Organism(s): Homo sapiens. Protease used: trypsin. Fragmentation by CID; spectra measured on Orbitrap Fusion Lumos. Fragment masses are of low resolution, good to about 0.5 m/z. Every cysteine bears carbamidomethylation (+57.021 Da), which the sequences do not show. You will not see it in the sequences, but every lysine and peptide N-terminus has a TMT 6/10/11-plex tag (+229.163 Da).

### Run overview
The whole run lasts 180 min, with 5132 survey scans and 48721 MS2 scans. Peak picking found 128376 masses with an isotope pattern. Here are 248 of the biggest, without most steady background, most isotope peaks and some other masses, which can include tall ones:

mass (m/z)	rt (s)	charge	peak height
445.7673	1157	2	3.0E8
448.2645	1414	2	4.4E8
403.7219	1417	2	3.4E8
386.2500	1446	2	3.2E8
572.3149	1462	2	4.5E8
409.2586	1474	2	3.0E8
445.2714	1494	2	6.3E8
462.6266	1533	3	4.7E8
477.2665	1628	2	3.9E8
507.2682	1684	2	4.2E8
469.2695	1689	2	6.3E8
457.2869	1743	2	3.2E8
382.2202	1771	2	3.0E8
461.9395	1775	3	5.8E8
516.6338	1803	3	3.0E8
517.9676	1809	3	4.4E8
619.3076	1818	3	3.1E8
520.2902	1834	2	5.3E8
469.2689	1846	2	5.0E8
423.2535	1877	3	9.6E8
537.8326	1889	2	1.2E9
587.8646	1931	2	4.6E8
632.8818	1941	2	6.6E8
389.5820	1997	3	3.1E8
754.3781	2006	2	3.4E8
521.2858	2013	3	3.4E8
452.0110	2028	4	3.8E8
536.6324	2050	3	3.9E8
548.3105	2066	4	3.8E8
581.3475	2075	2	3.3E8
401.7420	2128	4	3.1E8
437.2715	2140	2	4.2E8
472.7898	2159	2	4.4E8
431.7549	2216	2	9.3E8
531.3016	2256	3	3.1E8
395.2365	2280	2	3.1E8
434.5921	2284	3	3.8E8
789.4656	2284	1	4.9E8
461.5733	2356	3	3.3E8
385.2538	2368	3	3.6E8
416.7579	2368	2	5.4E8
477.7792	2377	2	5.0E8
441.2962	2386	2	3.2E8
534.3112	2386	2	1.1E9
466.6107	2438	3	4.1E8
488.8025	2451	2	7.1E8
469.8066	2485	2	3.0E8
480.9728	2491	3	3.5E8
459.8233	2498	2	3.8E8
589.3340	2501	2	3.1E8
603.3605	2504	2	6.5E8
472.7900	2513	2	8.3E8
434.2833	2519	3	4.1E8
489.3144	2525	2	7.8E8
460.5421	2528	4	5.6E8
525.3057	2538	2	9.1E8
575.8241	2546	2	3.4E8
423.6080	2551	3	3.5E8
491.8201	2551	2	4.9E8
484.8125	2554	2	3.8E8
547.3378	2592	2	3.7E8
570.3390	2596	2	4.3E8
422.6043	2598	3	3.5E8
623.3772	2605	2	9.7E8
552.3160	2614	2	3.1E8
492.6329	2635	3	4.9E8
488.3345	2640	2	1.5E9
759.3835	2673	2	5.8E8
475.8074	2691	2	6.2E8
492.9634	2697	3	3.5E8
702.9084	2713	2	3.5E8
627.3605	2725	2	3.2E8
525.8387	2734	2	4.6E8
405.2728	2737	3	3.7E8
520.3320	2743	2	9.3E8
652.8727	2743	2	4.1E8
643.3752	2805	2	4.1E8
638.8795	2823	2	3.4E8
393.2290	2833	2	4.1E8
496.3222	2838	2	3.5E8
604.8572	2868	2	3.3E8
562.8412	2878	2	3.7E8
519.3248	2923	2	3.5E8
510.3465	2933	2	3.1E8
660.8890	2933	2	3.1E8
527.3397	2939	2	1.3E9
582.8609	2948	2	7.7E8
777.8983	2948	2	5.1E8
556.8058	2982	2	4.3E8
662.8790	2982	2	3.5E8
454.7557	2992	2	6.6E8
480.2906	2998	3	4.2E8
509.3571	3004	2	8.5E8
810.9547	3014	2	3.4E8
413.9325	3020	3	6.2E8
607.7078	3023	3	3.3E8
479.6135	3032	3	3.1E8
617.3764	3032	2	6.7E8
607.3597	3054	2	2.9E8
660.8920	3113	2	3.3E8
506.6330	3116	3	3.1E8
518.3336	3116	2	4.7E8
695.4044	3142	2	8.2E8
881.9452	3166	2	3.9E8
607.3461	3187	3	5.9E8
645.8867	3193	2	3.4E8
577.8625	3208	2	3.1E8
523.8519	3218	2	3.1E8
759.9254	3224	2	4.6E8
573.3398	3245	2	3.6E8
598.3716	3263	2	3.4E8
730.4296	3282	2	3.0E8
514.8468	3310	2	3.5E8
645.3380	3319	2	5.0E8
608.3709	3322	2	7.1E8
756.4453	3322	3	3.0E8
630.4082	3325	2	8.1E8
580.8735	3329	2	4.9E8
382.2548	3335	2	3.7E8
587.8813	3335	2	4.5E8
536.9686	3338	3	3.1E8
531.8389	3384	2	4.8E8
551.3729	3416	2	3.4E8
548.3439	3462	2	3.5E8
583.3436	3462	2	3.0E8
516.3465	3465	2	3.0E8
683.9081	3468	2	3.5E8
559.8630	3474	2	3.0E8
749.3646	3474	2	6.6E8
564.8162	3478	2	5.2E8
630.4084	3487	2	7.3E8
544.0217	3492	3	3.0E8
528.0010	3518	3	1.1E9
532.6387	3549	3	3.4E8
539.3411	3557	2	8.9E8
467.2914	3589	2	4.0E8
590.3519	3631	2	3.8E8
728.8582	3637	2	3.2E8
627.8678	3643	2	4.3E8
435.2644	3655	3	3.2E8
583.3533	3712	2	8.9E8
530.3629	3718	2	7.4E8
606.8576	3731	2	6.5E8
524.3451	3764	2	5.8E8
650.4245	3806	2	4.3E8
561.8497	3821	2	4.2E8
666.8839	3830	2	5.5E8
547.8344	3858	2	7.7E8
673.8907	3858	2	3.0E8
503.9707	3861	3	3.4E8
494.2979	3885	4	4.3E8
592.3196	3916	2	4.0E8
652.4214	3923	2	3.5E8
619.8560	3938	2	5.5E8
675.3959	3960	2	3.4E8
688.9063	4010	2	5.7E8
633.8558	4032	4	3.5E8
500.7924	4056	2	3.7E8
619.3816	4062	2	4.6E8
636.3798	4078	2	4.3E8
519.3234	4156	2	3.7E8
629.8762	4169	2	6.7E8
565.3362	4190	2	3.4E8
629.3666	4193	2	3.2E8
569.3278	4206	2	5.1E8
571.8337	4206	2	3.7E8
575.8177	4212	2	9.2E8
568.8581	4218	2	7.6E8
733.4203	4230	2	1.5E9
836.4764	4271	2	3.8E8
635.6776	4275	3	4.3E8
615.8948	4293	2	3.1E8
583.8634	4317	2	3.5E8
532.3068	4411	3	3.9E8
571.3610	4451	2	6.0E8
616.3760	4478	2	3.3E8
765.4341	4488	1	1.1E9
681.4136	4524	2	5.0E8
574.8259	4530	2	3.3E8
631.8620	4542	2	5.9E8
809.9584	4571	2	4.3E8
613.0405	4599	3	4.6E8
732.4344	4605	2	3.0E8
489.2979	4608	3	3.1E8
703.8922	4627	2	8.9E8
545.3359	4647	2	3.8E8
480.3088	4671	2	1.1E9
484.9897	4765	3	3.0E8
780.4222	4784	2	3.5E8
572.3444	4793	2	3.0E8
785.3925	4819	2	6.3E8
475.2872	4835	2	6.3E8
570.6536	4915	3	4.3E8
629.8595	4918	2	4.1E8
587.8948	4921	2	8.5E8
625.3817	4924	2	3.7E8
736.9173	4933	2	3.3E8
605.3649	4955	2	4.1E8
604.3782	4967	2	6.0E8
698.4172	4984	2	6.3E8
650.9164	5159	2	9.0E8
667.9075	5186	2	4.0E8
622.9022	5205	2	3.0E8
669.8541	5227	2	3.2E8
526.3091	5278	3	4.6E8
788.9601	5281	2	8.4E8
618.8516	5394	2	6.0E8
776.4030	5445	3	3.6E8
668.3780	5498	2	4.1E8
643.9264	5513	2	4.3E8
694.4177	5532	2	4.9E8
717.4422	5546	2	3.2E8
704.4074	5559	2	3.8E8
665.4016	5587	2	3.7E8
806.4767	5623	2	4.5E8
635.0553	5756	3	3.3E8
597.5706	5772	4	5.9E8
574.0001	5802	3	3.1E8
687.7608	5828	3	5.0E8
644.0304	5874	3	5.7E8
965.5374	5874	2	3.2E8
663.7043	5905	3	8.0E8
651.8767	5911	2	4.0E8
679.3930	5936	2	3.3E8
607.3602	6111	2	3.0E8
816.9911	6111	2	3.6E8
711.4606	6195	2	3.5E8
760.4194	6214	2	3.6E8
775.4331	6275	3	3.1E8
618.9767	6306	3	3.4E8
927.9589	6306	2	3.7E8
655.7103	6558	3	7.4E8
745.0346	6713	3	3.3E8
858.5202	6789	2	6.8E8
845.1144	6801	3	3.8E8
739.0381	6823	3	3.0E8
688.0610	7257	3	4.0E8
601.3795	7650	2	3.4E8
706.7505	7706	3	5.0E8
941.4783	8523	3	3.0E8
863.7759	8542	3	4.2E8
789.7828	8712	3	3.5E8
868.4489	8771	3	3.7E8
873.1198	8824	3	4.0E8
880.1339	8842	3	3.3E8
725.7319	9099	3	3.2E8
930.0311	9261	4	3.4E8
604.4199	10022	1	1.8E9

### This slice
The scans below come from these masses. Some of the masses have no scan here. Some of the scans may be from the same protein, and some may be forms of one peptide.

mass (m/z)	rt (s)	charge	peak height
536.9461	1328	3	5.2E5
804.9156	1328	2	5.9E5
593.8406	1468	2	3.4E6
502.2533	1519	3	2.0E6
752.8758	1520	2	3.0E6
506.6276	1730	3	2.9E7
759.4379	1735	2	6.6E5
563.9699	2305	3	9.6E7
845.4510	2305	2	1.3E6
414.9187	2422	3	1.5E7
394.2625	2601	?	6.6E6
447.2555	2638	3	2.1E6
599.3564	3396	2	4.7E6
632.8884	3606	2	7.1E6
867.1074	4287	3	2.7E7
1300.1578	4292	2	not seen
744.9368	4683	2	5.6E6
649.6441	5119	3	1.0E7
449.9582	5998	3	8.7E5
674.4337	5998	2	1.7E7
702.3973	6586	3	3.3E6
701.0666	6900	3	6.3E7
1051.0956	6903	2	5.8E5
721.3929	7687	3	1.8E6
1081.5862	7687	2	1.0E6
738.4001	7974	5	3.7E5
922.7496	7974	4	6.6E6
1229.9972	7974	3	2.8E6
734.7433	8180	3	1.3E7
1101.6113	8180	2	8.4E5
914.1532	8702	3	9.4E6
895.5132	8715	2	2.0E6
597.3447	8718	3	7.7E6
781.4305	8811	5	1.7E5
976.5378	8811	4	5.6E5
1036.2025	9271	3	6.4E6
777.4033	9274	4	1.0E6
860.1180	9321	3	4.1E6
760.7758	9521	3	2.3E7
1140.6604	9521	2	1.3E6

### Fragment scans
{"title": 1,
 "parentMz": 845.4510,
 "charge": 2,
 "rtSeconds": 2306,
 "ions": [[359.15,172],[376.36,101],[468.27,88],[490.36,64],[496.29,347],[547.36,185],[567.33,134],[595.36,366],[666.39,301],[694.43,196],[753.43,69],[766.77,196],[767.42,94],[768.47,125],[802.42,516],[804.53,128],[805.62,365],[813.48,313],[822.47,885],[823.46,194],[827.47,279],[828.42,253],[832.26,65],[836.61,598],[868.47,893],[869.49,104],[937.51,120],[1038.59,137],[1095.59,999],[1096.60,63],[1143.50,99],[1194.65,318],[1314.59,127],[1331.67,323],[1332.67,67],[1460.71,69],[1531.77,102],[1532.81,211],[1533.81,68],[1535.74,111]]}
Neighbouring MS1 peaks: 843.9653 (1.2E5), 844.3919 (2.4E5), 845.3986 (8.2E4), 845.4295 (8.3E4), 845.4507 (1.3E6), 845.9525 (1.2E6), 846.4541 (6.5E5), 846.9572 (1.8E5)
Peptide call: EHVGTDQFGNK
Match confidence: 0.99
Alternative assignments: none in contention
Protein: NADH dehydrogenase [ubiquinone] 1 alpha subcomplex assembly factor 2 (NDUFAF2, Q8N183)
Fragment matches:
  376.36 y1
  490.36 y2
  547.36 y3
  694.43 y4
  822.47 y5
  937.51 y6
  1038.59 y7
  1095.59 y8
  1194.65 y9
  1331.67 y10
  666.39 y10++
  359.15 b1
  496.29 b2
  595.36 b3
  753.43 b5
  868.47 b6
  1143.50 b8
  1314.59 b10
  468.27 a2
  567.33 a3
  836.61 parent-H2O++
  823.46 y5 isotope
  869.49 b6 isotope
  1096.60 y8 isotope
  1332.67 y10 isotope

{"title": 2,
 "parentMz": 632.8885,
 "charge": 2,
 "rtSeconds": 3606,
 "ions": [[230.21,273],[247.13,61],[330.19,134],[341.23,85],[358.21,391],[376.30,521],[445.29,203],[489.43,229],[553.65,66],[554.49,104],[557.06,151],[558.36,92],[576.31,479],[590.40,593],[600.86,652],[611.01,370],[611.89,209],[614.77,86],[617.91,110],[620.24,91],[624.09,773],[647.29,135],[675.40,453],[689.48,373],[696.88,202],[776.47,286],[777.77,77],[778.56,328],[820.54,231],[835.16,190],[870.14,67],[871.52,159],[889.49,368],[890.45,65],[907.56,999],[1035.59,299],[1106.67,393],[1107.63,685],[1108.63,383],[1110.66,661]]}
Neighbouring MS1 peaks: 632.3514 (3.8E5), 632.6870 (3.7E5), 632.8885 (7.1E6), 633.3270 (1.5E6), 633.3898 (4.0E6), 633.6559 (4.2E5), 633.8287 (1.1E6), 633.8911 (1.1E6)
Peptide call: QSMVTLK
Match confidence: 0.99
Alternative assignments: none in contention
Protein: Deubiquitinating protein VCPIP1 (VCPIP1, Q96JH7)
Fragment matches:
  376.30 y1
  489.43 y2
  590.40 y3
  689.48 y4
  820.54 y5
  907.56 y6
  358.21 b1
  445.29 b2
  576.31 b3
  675.40 b4
  776.47 b5
  889.49 b6
  558.36 b3-H2O
  871.52 b6-H2O
  330.19 a1
  624.09 parent-H2O++

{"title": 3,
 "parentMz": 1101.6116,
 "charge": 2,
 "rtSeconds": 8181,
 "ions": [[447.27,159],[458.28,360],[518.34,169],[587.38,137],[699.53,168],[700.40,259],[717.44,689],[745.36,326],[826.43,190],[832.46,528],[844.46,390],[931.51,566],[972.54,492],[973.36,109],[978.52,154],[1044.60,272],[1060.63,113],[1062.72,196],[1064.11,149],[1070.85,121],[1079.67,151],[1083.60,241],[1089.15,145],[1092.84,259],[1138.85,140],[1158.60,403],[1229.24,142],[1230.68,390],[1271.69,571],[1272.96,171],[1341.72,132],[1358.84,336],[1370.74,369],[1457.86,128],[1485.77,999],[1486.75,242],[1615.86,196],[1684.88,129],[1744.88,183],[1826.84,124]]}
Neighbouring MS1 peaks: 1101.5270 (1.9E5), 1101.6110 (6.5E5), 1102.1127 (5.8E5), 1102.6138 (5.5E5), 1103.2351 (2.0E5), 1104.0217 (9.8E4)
Peptide call: LDEGTVQWIVDQAAAK
Match confidence: 0.99
Alternative assignments: none in contention
Protein: Myotubularin-related protein 5 (SBF1, O95248)
Fragment matches:
  447.27 y2
  518.34 y3
  717.44 y5
  832.46 y6
  931.51 y7
  1044.60 y8
  1230.68 y9
  1358.84 y10
  1457.86 y11
  1615.86 y13
  1744.88 y14
  458.28 b2
  587.38 b3
  745.36 b5
  844.46 b6
  972.54 b7
  1158.60 b8
  1271.69 b9
  1370.74 b10
  1485.77 b11
  1684.88 b13
  1826.84 b15
  700.40 y5-NH3
  1341.72 y10-NH3
  826.43 b6-H2O
  1092.84 parent-H2O++
  973.36 b7 isotope
  1486.75 b11 isotope

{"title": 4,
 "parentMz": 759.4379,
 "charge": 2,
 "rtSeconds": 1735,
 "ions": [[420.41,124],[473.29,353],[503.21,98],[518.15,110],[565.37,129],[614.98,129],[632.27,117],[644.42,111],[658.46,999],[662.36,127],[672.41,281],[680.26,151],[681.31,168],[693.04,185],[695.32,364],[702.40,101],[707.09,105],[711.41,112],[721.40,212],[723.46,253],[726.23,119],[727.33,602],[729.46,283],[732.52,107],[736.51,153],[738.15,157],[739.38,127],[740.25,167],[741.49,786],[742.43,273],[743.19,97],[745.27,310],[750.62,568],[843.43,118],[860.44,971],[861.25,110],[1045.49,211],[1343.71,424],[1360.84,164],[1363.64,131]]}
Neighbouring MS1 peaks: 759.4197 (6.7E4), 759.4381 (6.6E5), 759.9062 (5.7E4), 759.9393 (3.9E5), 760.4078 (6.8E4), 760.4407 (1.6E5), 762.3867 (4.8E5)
Peptide call: AKVENEVDR
Match confidence: 0.99
Alternative assignments: none in contention
Protein: Tetraspanin-3 (TSPAN3, O60637)
Fragment matches:
  518.15 y4
  632.27 y5
  860.44 y7
  658.46 b2
  565.37 b6++
  614.98 b7++
  1343.71 b8
  672.41 b8++
  843.43 y7-NH3
  729.46 a3
  750.62 parent-H2O++
  861.25 y7 isotope

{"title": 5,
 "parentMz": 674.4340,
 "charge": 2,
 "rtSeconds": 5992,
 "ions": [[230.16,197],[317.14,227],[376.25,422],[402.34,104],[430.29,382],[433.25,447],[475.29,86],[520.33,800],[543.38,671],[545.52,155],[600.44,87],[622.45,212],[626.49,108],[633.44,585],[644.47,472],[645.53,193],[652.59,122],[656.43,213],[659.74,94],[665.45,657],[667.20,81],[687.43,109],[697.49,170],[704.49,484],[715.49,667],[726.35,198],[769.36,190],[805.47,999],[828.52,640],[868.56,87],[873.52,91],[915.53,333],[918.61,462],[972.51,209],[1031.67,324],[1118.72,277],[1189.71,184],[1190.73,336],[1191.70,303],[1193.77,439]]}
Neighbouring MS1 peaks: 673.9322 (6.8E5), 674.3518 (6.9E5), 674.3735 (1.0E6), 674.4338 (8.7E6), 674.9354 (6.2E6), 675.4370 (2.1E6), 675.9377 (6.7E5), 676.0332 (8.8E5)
Peptide call: SLLTALSGK
Match confidence: 0.99
Alternative assignments: none in contention
Protein: Condensin complex subunit 2 (NCAPH, Q15003)
Fragment matches:
  376.25 y1
  433.25 y2
  520.33 y3
  633.44 y4
  704.49 y5
  805.47 y6
  918.61 y7
  1031.67 y8
  317.14 b1
  430.29 b2
  543.38 b3
  644.47 b4
  715.49 b5
  828.52 b6
  915.53 b7
  972.51 b8
  626.49 b4-H2O
  697.49 b5-H2O
  402.34 a2
  687.43 y5-NH3 or a5
  665.45 parent-H2O++
  645.53 b4 isotope

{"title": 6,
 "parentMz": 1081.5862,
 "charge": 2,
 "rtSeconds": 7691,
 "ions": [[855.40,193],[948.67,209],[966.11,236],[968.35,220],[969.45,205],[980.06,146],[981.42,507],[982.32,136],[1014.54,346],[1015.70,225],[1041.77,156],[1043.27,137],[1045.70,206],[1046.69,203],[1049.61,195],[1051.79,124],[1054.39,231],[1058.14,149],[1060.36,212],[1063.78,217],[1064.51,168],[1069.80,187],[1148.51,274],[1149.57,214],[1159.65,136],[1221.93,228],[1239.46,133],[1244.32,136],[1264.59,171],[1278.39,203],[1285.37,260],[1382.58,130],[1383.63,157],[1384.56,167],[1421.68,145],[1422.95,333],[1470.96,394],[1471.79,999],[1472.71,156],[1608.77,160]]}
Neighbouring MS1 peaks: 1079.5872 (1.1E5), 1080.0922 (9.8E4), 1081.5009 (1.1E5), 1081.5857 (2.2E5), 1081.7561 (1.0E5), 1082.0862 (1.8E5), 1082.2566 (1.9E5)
Peptide call: LLVAGSEDGGVQLFDISGR
Match confidence: 0.60
Alternative assignments: none in contention
Protein: U3 small nucleolar RNA-associated protein 15 homolog (UTP15, Q8TED0), if the peptide is right
Fragment matches:
  1148.51 y11
  1014.54 b8
  1015.70 b8 isotope
  1149.57 y11 isotope

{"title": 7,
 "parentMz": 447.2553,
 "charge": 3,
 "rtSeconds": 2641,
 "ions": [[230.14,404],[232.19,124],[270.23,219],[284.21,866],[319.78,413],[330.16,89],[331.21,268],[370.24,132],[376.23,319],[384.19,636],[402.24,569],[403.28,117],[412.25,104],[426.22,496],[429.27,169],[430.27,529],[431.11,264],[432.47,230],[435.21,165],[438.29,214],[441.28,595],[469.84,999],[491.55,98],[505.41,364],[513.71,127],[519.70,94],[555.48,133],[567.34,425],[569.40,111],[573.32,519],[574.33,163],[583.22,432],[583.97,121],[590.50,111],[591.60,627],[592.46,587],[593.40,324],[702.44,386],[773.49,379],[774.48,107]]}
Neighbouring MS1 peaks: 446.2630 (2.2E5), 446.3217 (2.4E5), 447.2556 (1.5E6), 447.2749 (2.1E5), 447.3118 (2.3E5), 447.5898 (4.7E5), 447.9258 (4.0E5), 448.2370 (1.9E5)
Peptide call: SLHAEELVGR
Match confidence: 0.99
Alternative assignments: none in contention
Protein: Tuberin (TSC2, P49815)
Fragment matches:
  232.19 y2
  331.21 y3
  573.32 y5
  702.44 y6
  773.49 y7
  430.27 b2
  567.34 b3
  284.21 b3++
  319.78 b4++
  384.19 b5++
  505.41 b7++
  583.22 b9++
  412.25 b2-H2O
  402.24 a2
  441.28 parent-H2O+++
  574.33 y5 isotope
  774.48 y7 isotope

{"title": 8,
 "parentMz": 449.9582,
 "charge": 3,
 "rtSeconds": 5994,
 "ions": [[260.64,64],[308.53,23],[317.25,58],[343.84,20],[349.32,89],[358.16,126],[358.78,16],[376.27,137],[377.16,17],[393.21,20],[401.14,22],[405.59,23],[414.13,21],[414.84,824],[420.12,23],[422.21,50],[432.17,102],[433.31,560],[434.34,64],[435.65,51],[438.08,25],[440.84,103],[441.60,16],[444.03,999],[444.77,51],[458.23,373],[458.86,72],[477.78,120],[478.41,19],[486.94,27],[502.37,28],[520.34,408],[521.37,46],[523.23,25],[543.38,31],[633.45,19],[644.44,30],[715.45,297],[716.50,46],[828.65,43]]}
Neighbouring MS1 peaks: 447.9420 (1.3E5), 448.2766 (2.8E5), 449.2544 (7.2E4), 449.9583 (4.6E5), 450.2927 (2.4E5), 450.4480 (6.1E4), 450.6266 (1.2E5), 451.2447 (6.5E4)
The same neutral mass as scan 5, at another charge and at about the same time. Shared peaks include scan 5's b3, b4, b5, b6, y1, y2, y3 and y4.
Peptide call: SLLTALSGK
Match confidence: 0.99
Alternative assignments: none in contention
Protein: Condensin complex subunit 2 (NCAPH, Q15003)
Fragment matches:
  376.27 y1
  433.31 y2
  520.34 y3
  260.64 y3++
  633.45 y4
  543.38 b3
  644.44 b4
  715.45 b5
  358.16 b5++
  828.65 b6
  414.84 b6++
  458.23 b7++
  486.94 b8++
  502.37 y3-H2O
  349.32 b5-H2O++
  477.78 b8-H2O++
  444.03 parent-H2O+++
  377.16 y1 isotope
  434.34 y2 isotope
  521.37 y3 isotope
  716.50 b5 isotope

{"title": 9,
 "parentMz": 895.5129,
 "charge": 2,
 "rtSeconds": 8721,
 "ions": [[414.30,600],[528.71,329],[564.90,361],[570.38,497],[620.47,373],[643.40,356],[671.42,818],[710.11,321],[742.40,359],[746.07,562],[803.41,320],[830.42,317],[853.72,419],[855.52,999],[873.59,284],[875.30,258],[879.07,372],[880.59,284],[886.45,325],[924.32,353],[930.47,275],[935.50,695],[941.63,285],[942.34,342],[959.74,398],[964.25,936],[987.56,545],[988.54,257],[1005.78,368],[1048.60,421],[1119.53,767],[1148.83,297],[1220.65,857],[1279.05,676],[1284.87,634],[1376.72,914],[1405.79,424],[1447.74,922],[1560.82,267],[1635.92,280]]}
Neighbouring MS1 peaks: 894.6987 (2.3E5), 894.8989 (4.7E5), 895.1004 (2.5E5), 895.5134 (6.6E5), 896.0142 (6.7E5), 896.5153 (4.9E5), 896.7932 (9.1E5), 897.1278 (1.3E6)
Peptide call: LAGVTALSCW(+3.99)LPLR
Match confidence: 0.90
Alternative assignments: none in contention
Protein: Acyl-protein thioesterase 1 (LYPLA1, O75608)
Fragment matches:
  935.50 y7
  1048.60 y8
  1119.53 y9
  1220.65 y10
  1376.72 y12
  1447.74 y13
  414.30 b2
  570.38 b4
  671.42 b5
  742.40 b6
  855.52 b7
  1405.79 b11
  830.42 y6-H2O
  643.40 a5
  886.45 parent-H2O++

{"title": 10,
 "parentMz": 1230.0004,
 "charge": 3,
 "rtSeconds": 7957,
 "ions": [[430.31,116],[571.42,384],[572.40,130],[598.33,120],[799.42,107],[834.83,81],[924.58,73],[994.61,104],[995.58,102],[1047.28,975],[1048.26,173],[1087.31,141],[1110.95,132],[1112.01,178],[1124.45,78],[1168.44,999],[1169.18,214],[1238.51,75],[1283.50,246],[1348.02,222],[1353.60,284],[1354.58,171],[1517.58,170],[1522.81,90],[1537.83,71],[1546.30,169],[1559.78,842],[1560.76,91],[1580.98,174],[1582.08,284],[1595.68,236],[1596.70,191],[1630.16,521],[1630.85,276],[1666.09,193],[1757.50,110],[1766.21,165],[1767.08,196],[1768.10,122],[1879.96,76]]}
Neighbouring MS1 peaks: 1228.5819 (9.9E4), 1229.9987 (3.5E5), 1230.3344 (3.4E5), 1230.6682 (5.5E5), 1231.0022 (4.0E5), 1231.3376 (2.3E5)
Peptide call: EAPAGPLEEDDLEPLTLAPAPAPRPPQDLIGLR
Match confidence: 0.90
Alternative assignments: none in contention
Protein: Symplekin (SYMPK, Q92797)
Fragment matches:
  571.42 y5
  799.42 y15++
  834.83 y16++
  1047.28 y20++
  1112.01 y21++
  1168.44 y22++
  1283.50 y24++
  1348.02 y25++
  1517.58 y28++
  1546.30 y29++
  1630.16 y31++
  1087.31 y31+++
  1110.95 y32+++
  430.31 b2
  598.33 b4
  994.61 b8
  1238.51 b10
  1353.60 b11
  1595.68 b13
  1559.78 b28++
  1757.50 b32++
  1580.98 y15-NH3 or y30++
  572.40 y5 isotope
  1354.58 b11 isotope
  1596.70 b13 isotope

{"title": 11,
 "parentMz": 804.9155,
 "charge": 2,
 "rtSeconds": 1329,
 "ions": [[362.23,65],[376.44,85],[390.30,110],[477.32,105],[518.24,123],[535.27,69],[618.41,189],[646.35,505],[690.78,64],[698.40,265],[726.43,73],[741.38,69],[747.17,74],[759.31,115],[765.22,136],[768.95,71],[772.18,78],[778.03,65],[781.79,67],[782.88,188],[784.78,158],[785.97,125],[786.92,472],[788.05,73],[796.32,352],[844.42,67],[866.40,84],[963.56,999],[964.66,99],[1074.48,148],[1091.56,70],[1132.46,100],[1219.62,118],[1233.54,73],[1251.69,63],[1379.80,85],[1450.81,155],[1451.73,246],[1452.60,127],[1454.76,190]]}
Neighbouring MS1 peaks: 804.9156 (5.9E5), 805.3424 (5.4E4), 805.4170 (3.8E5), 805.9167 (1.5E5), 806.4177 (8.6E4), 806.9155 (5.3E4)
Peptide call: CQQPTCQTK
Match confidence: 0.99
Alternative assignments: none in contention
Protein: DNA annealing helicase and endonuclease ZRANB3 (ZRANB3, Q5FWF4)
Fragment matches:
  376.44 y1
  477.32 y2
  866.40 y5
  963.56 y6
  1091.56 y7
  1219.62 y8
  390.30 b1
  518.24 b2
  646.35 b3
  844.42 b5
  1132.46 b7
  1233.54 b8
  1074.48 y7-NH3
  726.43 b4-NH3
  362.23 a1
  618.41 a3
  796.32 parent-H2O++
  964.66 y6 isotope

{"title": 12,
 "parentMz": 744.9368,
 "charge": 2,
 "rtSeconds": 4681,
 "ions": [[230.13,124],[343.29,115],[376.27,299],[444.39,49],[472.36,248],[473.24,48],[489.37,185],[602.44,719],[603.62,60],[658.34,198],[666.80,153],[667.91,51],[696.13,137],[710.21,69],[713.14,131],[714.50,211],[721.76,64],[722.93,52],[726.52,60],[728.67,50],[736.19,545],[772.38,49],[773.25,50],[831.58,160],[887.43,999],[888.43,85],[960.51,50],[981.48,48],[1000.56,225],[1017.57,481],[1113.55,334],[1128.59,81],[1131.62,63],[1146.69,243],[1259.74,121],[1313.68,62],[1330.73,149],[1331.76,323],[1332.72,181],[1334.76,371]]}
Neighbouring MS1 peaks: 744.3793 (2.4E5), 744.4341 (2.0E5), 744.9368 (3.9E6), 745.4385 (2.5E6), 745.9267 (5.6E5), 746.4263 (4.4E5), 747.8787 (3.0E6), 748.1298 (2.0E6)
Peptide call: LEGENDLLK
Match confidence: 0.99
Alternative assignments: none in contention
Protein: Calcium-binding and coiled-coil domain-containing protein 2 (CALCOCO2, Q13137)
Fragment matches:
  376.27 y1
  489.37 y2
  602.44 y3
  831.58 y5
  960.51 y6
  1017.57 y7
  1146.69 y8
  343.29 b1
  658.34 b4
  772.38 b5
  887.43 b6
  1000.56 b7
  1113.55 b8
  1128.59 y8-H2O
  444.39 a2
  472.36 b2 or y2-NH3
  736.19 parent-H2O++
  603.62 y3 isotope
  888.43 b6 isotope

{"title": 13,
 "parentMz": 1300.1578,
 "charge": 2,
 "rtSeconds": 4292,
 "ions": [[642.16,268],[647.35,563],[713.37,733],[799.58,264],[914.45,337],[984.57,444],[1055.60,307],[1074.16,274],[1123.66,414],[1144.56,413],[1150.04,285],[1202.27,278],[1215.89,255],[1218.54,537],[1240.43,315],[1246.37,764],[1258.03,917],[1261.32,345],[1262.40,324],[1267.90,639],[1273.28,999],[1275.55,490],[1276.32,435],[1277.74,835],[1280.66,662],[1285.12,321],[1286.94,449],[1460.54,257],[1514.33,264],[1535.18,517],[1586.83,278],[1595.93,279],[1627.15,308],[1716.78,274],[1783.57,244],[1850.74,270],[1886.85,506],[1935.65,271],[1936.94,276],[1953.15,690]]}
Peptide call: ASTASPCNNNINAATAVALQEPR
Match confidence: 0.90
Alternative assignments: none in contention
Protein: La-related protein 4 (LARP4, Q71RC2)
Fragment matches:
  642.16 y5
  713.37 y6
  984.57 y9
  1055.60 y10
  1150.04 y22++
  647.35 b5
  1716.78 b15
  1886.85 b17
  1218.54 a10

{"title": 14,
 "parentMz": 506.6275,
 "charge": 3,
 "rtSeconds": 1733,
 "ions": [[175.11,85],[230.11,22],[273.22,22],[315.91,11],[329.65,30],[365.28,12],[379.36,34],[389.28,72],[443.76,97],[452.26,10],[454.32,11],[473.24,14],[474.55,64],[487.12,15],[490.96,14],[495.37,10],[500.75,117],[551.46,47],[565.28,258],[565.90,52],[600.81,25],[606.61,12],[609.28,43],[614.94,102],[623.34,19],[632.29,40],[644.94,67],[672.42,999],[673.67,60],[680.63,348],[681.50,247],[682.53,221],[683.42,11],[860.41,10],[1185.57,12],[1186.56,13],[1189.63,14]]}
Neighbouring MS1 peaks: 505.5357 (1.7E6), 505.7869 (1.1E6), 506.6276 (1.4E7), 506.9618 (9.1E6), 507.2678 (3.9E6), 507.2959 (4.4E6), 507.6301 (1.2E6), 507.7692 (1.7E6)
Same neutral mass as scan 4, in a different charge state and at about the same time. The peaks in common include scan 4's b6++, b7++, b8++, y5 and y7.
Peptide call: AKVENEVDR
Match confidence: 0.99
Alternative assignments: none in contention
Protein: Tetraspanin-3 (TSPAN3, O60637)
Fragment matches:
  175.11 y1
  389.28 y3
  632.29 y5
  860.41 y7
  609.28 y8++
  329.65 b2++
  379.36 b3++
  443.76 b4++
  565.28 b6++
  614.94 b7++
  672.42 b8++

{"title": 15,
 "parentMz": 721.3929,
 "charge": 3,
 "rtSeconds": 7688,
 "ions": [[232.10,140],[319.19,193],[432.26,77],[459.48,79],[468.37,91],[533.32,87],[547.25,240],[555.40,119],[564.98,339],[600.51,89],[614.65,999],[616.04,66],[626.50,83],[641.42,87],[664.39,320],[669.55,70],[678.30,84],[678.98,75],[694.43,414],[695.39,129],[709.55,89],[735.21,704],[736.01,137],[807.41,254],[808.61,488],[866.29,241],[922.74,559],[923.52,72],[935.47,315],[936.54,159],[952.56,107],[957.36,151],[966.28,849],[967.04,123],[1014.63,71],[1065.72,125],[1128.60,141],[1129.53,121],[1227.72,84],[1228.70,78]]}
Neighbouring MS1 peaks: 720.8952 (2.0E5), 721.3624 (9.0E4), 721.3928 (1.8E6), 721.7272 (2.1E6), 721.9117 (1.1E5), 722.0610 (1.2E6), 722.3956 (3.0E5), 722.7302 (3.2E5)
Peptide call: LLVAGSEDGGVQLFDISGR
Match confidence: 0.99
Alternative assignments: none in contention
Protein: U3 small nucleolar RNA-associated protein 15 homolog (UTP15, Q8TED0)
Fragment matches:
  232.10 y2
  319.19 y3
  432.26 y4
  547.25 y5
  694.43 y6
  807.41 y7
  935.47 y8
  468.37 y8++
  555.40 b3
  626.50 b4
  1014.63 b8
  1128.60 b10
  564.98 b10++
  1227.72 b11
  614.65 b11++
  678.30 b12++
  735.21 b13++
  808.61 b14++
  866.29 b15++
  922.74 b16++
  966.28 b17++
  669.55 b12-H2O++
  695.39 y6 isotope
  936.54 y8 isotope
  1129.53 b10 isotope
  1228.70 b11 isotope

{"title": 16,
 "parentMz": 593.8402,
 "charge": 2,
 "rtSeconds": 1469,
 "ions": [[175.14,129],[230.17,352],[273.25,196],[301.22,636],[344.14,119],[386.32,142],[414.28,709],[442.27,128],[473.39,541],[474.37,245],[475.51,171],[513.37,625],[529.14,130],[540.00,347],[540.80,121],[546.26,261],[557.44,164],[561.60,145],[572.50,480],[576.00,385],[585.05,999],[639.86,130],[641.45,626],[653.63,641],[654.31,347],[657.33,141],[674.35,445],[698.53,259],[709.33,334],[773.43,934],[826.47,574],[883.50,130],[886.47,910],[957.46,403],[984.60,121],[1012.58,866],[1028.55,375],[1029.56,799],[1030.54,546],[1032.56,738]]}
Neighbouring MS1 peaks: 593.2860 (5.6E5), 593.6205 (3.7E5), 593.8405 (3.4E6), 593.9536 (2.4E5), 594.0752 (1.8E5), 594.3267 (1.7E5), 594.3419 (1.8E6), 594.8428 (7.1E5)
Peptide call: AIVQGQGER
Match confidence: 0.99
Alternative assignments: none in contention
Protein: Tuberin (TSC2, P49815)
Fragment matches:
  175.14 y1
  546.26 y5
  674.35 y6
  773.43 y7
  886.47 y8
  301.22 b1
  414.28 b2
  513.37 b3
  641.45 b4
  698.53 b5
  826.47 b6
  883.50 b7
  1012.58 b8
  344.14 y3-NH3
  657.33 y6-NH3
  273.25 a1
  386.32 a2
  984.60 a8
  585.05 parent-H2O++

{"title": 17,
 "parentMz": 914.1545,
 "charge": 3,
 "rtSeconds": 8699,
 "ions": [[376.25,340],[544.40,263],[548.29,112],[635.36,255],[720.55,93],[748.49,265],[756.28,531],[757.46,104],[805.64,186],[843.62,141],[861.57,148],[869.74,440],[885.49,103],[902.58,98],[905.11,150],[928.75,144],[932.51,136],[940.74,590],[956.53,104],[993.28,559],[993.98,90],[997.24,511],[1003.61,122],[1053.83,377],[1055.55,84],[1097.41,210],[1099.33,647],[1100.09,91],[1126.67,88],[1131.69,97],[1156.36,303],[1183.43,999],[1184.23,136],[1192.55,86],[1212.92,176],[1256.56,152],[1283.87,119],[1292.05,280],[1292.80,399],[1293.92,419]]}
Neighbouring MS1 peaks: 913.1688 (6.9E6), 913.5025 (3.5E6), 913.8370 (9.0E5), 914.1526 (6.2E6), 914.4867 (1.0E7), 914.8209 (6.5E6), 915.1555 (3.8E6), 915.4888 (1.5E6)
Peptide call: no confident match

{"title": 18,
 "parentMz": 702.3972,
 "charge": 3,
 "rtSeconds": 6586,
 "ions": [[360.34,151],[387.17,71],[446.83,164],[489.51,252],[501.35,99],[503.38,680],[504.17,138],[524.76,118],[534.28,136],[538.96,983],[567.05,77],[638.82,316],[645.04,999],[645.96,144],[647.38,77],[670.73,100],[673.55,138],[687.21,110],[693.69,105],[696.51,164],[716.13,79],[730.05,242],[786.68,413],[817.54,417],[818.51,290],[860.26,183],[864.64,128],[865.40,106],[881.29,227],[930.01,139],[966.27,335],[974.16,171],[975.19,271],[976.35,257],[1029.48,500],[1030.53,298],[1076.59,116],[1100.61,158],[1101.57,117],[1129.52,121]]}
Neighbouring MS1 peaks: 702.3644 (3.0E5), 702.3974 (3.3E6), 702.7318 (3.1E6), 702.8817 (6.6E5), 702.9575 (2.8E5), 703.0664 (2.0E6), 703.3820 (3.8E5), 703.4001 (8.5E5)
Peptide call: DKW(+3.99)LAPDGLIFPDR
Match confidence: 0.90
Alternative assignments: none in contention
Protein: Protein arginine N-methyltransferase 1 (PRMT1, Q99873)
Fragment matches:
  387.17 y3
  534.28 y4
  647.38 y5
  817.54 y7
  1029.48 y9
  1100.61 y10
  881.29 y13++
  446.83 b3++
  503.38 b4++
  1076.59 b5
  538.96 b5++
  645.04 b7++
  673.55 b8++
  730.05 b9++
  786.68 b10++
  860.26 b11++
  966.27 b13++
  864.64 a3
  696.51 parent-H2O+++
  1030.53 y9 isotope
  1101.57 y10 isotope

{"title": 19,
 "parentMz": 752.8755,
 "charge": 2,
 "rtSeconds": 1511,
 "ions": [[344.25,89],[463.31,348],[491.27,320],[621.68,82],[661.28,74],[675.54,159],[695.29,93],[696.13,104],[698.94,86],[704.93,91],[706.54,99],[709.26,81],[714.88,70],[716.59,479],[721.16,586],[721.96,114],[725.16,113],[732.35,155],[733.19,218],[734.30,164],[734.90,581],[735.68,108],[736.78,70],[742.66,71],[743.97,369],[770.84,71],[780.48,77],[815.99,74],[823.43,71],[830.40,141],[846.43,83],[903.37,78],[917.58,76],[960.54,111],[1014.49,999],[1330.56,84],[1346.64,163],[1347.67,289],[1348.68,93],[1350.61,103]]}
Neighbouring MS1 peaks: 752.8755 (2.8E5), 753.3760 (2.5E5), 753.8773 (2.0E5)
Peptide call: GGFPSGGGGGGGQQR
Match confidence: 0.99
Alternative assignments: none in contention
Protein: RNA-binding protein FUS (FUS, P35637)
Fragment matches:
  716.59 y8
  830.40 y10
  917.58 y11
  1014.49 y12
  344.25 b2
  491.27 b3
  675.54 b5
  732.35 b6
  846.43 b8
  903.37 b9
  960.54 b10
  1330.56 b14
  463.31 a3
  743.97 parent-H2O++

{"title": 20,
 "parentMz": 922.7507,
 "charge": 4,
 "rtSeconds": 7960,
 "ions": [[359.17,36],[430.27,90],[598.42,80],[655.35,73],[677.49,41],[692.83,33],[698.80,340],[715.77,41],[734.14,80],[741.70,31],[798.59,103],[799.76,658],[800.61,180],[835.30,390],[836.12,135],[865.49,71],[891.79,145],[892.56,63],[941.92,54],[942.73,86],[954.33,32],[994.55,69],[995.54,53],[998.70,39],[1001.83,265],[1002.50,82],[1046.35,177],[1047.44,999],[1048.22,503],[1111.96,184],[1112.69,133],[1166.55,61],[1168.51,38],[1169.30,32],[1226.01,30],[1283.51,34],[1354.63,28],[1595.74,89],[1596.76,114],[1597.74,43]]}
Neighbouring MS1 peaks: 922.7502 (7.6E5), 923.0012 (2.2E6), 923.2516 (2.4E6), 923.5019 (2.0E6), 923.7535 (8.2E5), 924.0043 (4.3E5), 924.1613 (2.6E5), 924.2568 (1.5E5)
Same neutral mass as scan 10, at another charge and at about the same time. Recurring here: that scan's b8, b13, y15++, y16++, y20++, y21++, y22++ and y24++.
Peptide call: EAPAGPLEEDDLEPLTLAPAPAPRPPQDLIGLR
Match confidence: 0.99
Alternative assignments: none in contention
Protein: Symplekin (SYMPK, Q92797)
Fragment matches:
  799.76 y15++
  835.30 y16++
  891.79 y17++
  998.70 y19++
  1047.44 y20++
  698.80 y20+++
  1111.96 y21++
  1168.51 y22++
  1226.01 y23++
  1283.51 y24++
  359.17 b1
  430.27 b2
  598.42 b4
  655.35 b5
  865.49 b7
  994.55 b8
  677.49 b11++
  1595.74 b13
  798.59 b13++
  1046.35 b18++
  995.54 b8 isotope

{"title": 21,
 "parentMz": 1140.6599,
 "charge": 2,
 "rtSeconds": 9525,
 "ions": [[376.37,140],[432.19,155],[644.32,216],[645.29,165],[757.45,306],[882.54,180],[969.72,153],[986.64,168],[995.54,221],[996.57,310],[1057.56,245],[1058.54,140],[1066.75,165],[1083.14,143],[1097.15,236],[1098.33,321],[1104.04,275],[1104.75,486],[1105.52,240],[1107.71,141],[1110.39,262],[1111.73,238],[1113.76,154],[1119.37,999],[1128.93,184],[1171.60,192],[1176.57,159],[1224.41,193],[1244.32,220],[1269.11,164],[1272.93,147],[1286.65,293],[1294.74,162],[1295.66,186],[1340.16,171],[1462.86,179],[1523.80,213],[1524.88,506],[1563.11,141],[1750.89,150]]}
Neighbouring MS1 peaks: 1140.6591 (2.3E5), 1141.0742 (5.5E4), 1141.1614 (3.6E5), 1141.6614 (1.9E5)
Peptide call: SDVLLGTAALDIYETLK
Match confidence: 0.99
Alternative assignments: none in contention
Protein: E3 ubiquitin-protein ligase Itchy homolog (ITCH, Q96J02)
Fragment matches:
  376.37 y1
  882.54 y5
  995.54 y6
  1294.74 y9
  1523.80 y12
  432.19 b2
  644.32 b4
  757.45 b5
  986.64 b8
  1057.56 b9
  1058.54 b9 isotope

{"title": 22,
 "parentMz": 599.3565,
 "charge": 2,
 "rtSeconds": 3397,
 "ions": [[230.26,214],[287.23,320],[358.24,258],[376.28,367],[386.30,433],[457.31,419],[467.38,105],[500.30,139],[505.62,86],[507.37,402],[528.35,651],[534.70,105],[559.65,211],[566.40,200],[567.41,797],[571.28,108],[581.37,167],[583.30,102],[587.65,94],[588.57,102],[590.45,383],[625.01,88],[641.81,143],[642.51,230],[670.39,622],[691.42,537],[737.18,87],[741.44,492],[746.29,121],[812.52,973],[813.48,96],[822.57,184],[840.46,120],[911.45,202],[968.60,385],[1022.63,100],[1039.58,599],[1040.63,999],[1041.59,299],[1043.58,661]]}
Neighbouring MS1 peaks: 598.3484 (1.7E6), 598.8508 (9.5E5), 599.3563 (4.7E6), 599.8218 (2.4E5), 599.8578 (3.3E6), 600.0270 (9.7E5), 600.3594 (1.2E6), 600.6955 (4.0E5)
Peptide call: GVAAYMK
Match confidence: 0.99
Alternative assignments: none in contention
Protein: DNA polymerase delta catalytic subunit (POLD1, P28340)
Fragment matches:
  376.28 y1
  507.37 y2
  670.39 y3
  741.44 y4
  812.52 y5
  911.45 y6
  287.23 b1
  386.30 b2
  457.31 b3
  528.35 b4
  691.42 b5
  822.57 b6
  358.24 a2 or y1-H2O
  590.45 parent-H2O++
  813.48 y5 isotope

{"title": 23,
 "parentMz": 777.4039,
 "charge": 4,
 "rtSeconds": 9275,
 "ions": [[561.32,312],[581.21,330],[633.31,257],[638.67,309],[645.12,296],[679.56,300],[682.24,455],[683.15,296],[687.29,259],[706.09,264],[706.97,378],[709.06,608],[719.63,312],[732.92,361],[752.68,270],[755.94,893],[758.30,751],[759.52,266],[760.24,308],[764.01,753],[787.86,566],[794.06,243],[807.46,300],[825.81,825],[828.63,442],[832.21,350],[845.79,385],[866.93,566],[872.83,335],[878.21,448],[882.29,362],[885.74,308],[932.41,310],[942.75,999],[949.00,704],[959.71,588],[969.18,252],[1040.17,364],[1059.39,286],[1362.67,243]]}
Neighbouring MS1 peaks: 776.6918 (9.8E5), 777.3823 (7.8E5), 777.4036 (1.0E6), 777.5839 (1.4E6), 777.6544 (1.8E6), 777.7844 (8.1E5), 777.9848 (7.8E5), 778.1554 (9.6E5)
Peptide call: SVTTSASGSENLTLIQQEVDALEELSR
Match confidence: 0.60
Alternative assignments: none in contention
Protein: Golgi pH regulator A (GPR89A, B7ZAQ6), if the peptide is right
Fragment matches:
  633.31 y5
  932.41 y8
  645.12 y11++
  709.06 y12++
  872.83 y15++
  732.92 b13++
  845.79 b15++
  687.29 b5-H2O

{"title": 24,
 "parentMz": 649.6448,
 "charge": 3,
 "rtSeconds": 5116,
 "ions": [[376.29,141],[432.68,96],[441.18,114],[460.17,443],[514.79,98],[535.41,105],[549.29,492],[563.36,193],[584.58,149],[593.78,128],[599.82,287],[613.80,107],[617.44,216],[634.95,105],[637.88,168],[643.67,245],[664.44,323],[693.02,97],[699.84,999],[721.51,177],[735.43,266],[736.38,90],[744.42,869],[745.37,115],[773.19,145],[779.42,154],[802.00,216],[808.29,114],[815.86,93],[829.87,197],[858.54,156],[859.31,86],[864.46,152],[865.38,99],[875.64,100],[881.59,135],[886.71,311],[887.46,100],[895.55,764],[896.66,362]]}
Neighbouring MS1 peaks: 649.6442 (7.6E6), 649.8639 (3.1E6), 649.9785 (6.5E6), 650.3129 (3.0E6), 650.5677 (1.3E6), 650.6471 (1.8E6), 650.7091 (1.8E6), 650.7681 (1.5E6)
Peptide call: DDFNSGFRDDFLGGR
Match confidence: 0.99
Alternative assignments: none in contention
Protein: Eukaryotic translation initiation factor 4H (EIF4H, Q15056)
Fragment matches:
  549.29 y5
  664.44 y6
  779.42 y7
  613.80 y11++
  744.42 y13++
  802.00 y14++
  460.17 b2
  721.51 b4
  808.29 b5
  699.84 b10++
  829.87 b12++
  858.54 b13++
  886.71 b14++

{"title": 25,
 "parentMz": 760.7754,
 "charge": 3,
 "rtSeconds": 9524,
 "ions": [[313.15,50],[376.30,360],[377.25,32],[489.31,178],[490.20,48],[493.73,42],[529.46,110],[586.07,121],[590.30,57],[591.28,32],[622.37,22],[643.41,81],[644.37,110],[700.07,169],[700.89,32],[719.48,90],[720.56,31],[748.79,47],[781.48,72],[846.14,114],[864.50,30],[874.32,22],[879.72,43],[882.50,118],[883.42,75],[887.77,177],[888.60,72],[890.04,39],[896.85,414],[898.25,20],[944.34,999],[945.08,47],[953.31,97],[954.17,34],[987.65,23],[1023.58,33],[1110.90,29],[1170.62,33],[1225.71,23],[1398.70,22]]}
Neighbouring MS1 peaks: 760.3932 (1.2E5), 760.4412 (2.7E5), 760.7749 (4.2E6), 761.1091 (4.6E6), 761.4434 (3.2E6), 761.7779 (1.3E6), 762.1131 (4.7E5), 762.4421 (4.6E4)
The same neutral mass as scan 21, at another charge and at about the same time. The peaks in common include scan 21's b4, y1 and y5.
Peptide call: SDVLLGTAALDIYETLK
Match confidence: 0.90
Alternative assignments: none in contention
Protein: E3 ubiquitin-protein ligase Itchy homolog (ITCH, Q96J02)
Fragment matches:
  376.30 y1
  489.31 y2
  590.30 y3
  719.48 y4
  882.50 y5
  644.37 b4
  493.73 b8++
  529.46 b9++
  1170.62 b10
  586.07 b10++
  643.41 b11++
  1398.70 b12
  700.07 b12++
  781.48 b13++
  846.14 b14++
  896.85 b15++
  953.31 b16++
  864.50 y5-H2O
  887.77 b15-H2O++
  944.34 b16-H2O++
  377.25 y1 isotope
  490.20 y2 isotope
  720.56 y4 isotope
  883.42 y5 isotope

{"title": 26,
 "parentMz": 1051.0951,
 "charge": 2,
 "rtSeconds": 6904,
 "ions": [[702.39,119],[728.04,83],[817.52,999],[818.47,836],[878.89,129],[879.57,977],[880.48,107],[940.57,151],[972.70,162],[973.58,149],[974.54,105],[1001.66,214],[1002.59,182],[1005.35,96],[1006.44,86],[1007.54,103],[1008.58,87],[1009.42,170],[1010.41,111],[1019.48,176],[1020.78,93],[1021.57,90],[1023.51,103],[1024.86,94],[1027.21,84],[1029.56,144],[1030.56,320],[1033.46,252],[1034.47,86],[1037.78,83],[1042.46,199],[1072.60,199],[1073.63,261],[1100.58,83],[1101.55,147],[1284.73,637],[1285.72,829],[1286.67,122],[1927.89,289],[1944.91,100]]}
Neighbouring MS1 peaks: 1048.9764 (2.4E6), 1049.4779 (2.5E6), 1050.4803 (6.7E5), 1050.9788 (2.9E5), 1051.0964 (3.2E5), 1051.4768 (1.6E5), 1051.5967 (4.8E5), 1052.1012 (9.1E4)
Against scan 18, this peptide measures about 3.99 Da lighter. Recurring here: scan 18's y7, y9 and y10. Moved by the same mass, divided by the ion's charge: that scan's b5 to 1072.60, b9++ to 728.04.
Peptide call: DKWLAPDGLIFPDR
Match confidence: 0.90
Alternative assignments: none in contention
Protein: Protein arginine N-methyltransferase 1 (PRMT1, Q99873)
Fragment matches:
  817.52 y7
  1029.56 y9
  1100.58 y10
  702.39 b2
  1001.66 b4
  1072.60 b5
  1284.73 b7
  728.04 b9++

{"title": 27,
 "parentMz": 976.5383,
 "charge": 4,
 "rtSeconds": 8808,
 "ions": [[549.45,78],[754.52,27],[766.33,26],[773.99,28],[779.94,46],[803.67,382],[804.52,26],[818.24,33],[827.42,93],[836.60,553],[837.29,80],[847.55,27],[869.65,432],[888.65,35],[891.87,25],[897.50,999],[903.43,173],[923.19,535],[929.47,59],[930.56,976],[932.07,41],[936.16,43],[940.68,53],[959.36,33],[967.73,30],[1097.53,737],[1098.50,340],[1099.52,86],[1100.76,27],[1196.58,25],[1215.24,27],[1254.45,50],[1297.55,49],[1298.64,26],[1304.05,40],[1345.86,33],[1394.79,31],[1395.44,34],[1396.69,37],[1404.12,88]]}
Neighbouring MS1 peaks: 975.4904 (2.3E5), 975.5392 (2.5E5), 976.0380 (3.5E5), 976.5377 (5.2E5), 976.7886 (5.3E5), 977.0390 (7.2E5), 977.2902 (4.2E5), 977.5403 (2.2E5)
Peptide call: MKEIAEAYLGKTVTNAVVTVPAYFNDSQR
Match confidence: 0.90
Alternative assignments: none in contention
Protein: Heat shock cognate 71 kDa protein (HSPA8, P11142)
Fragment matches:
  766.33 y6
  929.47 y7
  1097.53 y9
  549.45 y9++
  1196.58 y10
  1297.55 y11
  1396.69 y12
  847.55 b3
  1394.79 b8
  754.52 b9++
  803.67 b16+++
  1254.45 b17++
  836.60 b17+++
  1304.05 b18++
  869.65 b18+++
  903.43 b19+++
  1404.12 b20++
  1098.50 y9 isotope
  1298.64 y11 isotope

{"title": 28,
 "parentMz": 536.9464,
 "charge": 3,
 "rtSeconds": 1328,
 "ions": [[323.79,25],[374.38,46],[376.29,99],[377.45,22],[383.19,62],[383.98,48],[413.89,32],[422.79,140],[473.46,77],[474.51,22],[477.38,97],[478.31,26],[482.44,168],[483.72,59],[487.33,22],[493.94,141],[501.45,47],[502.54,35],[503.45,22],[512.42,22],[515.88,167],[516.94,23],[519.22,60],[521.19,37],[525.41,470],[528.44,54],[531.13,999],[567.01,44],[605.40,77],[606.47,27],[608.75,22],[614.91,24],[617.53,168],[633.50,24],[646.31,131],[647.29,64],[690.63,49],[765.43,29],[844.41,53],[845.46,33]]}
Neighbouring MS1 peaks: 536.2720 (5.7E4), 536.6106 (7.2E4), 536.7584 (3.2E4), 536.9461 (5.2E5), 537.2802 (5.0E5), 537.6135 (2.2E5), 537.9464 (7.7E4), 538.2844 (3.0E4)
The same neutral mass as scan 11, at another charge and at about the same time. The peaks in common include that scan's b3, b5, y1 and y2.
Peptide call: CQQPTCQTK
Match confidence: 0.99
Alternative assignments: none in contention
Protein: DNA annealing helicase and endonuclease ZRANB3 (ZRANB3, Q5FWF4)
Fragment matches:
  376.29 y1
  477.38 y2
  605.40 y3
  765.43 y4
  383.19 y4++
  482.44 y6++
  646.31 b3
  844.41 b5
  422.79 b5++
  617.53 b8++
  493.94 b6-H2O++
  531.13 parent-H2O+++
  377.45 y1 isotope
  478.31 y2 isotope
  606.47 y3 isotope
  647.29 b3 isotope
  845.46 b5 isotope

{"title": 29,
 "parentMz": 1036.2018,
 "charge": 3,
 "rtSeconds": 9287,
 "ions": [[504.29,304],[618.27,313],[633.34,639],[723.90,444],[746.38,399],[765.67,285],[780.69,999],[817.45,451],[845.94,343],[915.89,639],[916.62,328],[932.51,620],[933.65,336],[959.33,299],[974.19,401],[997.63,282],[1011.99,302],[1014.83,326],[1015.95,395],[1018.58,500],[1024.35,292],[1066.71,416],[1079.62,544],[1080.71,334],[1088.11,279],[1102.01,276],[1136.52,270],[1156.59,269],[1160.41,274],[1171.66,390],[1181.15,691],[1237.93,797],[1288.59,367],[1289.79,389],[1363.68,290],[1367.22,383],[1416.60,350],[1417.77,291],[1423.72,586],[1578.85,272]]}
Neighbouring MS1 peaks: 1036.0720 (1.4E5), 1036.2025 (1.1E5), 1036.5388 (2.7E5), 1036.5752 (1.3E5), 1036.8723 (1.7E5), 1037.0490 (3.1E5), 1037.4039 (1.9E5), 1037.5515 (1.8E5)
Peptide call: SVTTSASGSENLTLIQQEVDALEELSR
Match confidence: 0.90
Alternative assignments: none in contention
Protein: Golgi pH regulator A (GPR89A, B7ZAQ6)
Fragment matches:
  504.29 y4
  633.34 y5
  746.38 y6
  817.45 y7
  932.51 y8
  1160.41 y10
  1288.59 y11
  1416.60 y12
  765.67 y13++
  618.27 b4
  1136.52 b10
  1363.68 b12
  845.94 b15++
  974.19 b17++
  1088.11 b19++
  1181.15 b21++
  1237.93 b22++
  1423.72 b25++
  723.90 b13-H2O++
  933.65 y8 isotope
  1417.77 y12 isotope

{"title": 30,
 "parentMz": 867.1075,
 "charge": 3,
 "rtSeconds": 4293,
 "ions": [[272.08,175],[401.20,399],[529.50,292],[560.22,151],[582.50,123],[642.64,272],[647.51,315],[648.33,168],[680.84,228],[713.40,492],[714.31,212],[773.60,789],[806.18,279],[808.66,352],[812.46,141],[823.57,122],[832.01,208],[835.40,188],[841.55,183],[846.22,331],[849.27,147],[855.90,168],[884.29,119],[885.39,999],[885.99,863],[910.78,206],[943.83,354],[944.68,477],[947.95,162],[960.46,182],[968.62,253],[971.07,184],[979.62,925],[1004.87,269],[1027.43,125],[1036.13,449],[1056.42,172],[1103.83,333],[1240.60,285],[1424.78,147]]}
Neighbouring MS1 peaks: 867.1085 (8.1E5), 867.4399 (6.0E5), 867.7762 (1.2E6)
The same neutral mass as scan 13, in a different charge state and at about the same time. Recurring here: that scan's b5, y5 and y6.
Peptide call: ASTASPCNNNINAATAVALQEPR
Match confidence: 0.90
Alternative assignments: none in contention
Protein: La-related protein 4 (LARP4, Q71RC2)
Fragment matches:
  272.08 y2
  401.20 y3
  529.50 y4
  642.64 y5
  713.40 y6
  812.46 y7
  1240.60 y12
  1056.42 y20++
  560.22 b4
  647.51 b5
  808.66 b14++
  943.83 b17++
  979.62 b18++
  1036.13 b19++
  885.39 b16-H2O++
  1027.43 b19-H2O++
  648.33 b5 isotope
  714.31 y6 isotope

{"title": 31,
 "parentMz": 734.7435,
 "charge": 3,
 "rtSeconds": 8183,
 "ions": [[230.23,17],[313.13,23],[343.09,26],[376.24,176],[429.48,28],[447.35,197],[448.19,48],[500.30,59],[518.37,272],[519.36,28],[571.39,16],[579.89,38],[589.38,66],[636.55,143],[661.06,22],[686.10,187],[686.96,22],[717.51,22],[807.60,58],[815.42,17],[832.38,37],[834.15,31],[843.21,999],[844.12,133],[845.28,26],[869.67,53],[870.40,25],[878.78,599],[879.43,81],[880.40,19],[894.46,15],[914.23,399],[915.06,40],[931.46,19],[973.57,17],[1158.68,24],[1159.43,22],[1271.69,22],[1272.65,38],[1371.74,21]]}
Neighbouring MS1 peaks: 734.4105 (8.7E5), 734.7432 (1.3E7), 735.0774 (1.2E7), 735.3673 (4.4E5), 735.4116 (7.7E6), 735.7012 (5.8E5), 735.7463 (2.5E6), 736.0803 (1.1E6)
Same neutral mass as scan 3, at another charge and at about the same time. The peaks in common include that scan's b8, b9, y2, y3, y5, y6 and y7.
Peptide call: LDEGTVQWIVDQAAAK
Match confidence: 0.99
Alternative assignments: none in contention
Protein: Myotubularin-related protein 5 (SBF1, O95248)
Fragment matches:
  376.24 y1
  447.35 y2
  518.37 y3
  589.38 y4
  717.51 y5
  832.38 y6
  931.46 y7
  343.09 b1
  1158.68 b8
  579.89 b8++
  1271.69 b9
  636.55 b9++
  686.10 b10++
  807.60 b12++
  843.21 b13++
  878.78 b14++
  914.23 b15++
  500.30 y3-H2O
  834.15 b13-H2O++
  869.67 b14-H2O++
  448.19 y2 isotope
  519.36 y3 isotope

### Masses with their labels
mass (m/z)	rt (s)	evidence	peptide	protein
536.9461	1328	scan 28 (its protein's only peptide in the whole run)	CQQPTCQTK	ZRANB3 (rests on one peptide)
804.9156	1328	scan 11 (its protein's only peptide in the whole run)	CQQPTCQTK	ZRANB3 (rests on one peptide)
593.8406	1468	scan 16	AIVQGQGER	TSC2
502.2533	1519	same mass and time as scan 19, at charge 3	GGFPSGGGGGGGQQR	FUS
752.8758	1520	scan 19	GGFPSGGGGGGGQQR	FUS
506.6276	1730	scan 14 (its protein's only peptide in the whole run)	AKVENEVDR	TSPAN3 (rests on one peptide)
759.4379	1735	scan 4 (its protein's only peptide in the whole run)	AKVENEVDR	TSPAN3 (rests on one peptide)
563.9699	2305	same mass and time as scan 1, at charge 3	EHVGTDQFGNK	NDUFAF2
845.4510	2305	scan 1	EHVGTDQFGNK	NDUFAF2
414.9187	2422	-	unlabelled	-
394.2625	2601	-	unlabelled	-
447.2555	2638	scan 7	SLHAEELVGR	TSC2
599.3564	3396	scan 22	GVAAYMK	POLD1
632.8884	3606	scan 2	QSMVTLK	VCPIP1
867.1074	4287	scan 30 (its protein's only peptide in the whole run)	ASTASPCNNNINAATAVALQEPR	LARP4 (rests on one peptide)
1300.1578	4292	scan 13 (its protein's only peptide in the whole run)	ASTASPCNNNINAATAVALQEPR	LARP4 (rests on one peptide)
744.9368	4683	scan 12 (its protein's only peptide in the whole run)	LEGENDLLK	CALCOCO2 (rests on one peptide)
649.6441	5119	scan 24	DDFNSGFRDDFLGGR	EIF4H
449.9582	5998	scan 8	SLLTALSGK	NCAPH
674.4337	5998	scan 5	SLLTALSGK	NCAPH
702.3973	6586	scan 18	DKW(+3.99)LAPDGLIFPDR	PRMT1
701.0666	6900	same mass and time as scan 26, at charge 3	DKWLAPDGLIFPDR	PRMT1
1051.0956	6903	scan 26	DKWLAPDGLIFPDR	PRMT1
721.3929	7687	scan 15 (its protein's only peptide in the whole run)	LLVAGSEDGGVQLFDISGR	UTP15 (rests on one peptide)
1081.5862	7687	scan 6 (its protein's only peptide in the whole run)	LLVAGSEDGGVQLFDISGR (uncertain)	UTP15, if the peptide is right (rests on one peptide)
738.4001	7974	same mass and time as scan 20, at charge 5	EAPAGPLEEDDLEPLTLAPAPAPRPPQDLIGLR	SYMPK
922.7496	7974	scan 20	EAPAGPLEEDDLEPLTLAPAPAPRPPQDLIGLR	SYMPK
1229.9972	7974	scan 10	EAPAGPLEEDDLEPLTLAPAPAPRPPQDLIGLR	SYMPK
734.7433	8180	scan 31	LDEGTVQWIVDQAAAK	SBF1
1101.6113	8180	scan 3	LDEGTVQWIVDQAAAK	SBF1
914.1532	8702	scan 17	unlabelled	-
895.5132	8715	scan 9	LAGVTALSCW(+3.99)LPLR	LYPLA1
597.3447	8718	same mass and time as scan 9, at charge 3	LAGVTALSCW(+3.99)LPLR	LYPLA1
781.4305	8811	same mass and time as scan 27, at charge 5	MKEIAEAYLGKTVTNAVVTVPAYFNDSQR	HSPA8
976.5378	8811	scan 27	MKEIAEAYLGKTVTNAVVTVPAYFNDSQR	HSPA8
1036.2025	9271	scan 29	SVTTSASGSENLTLIQQEVDALEELSR	GPR89A
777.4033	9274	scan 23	SVTTSASGSENLTLIQQEVDALEELSR (uncertain)	GPR89A, if the peptide is right
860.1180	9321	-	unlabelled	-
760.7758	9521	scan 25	SDVLLGTAALDIYETLK	ITCH
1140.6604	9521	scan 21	SDVLLGTAALDIYETLK	ITCH

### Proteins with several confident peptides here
- Scans 7 and 16: 2 peptides of Tuberin (TSC2, P49815). These scans cover residues 107-115 and 1346-1355 of its 1807 residues.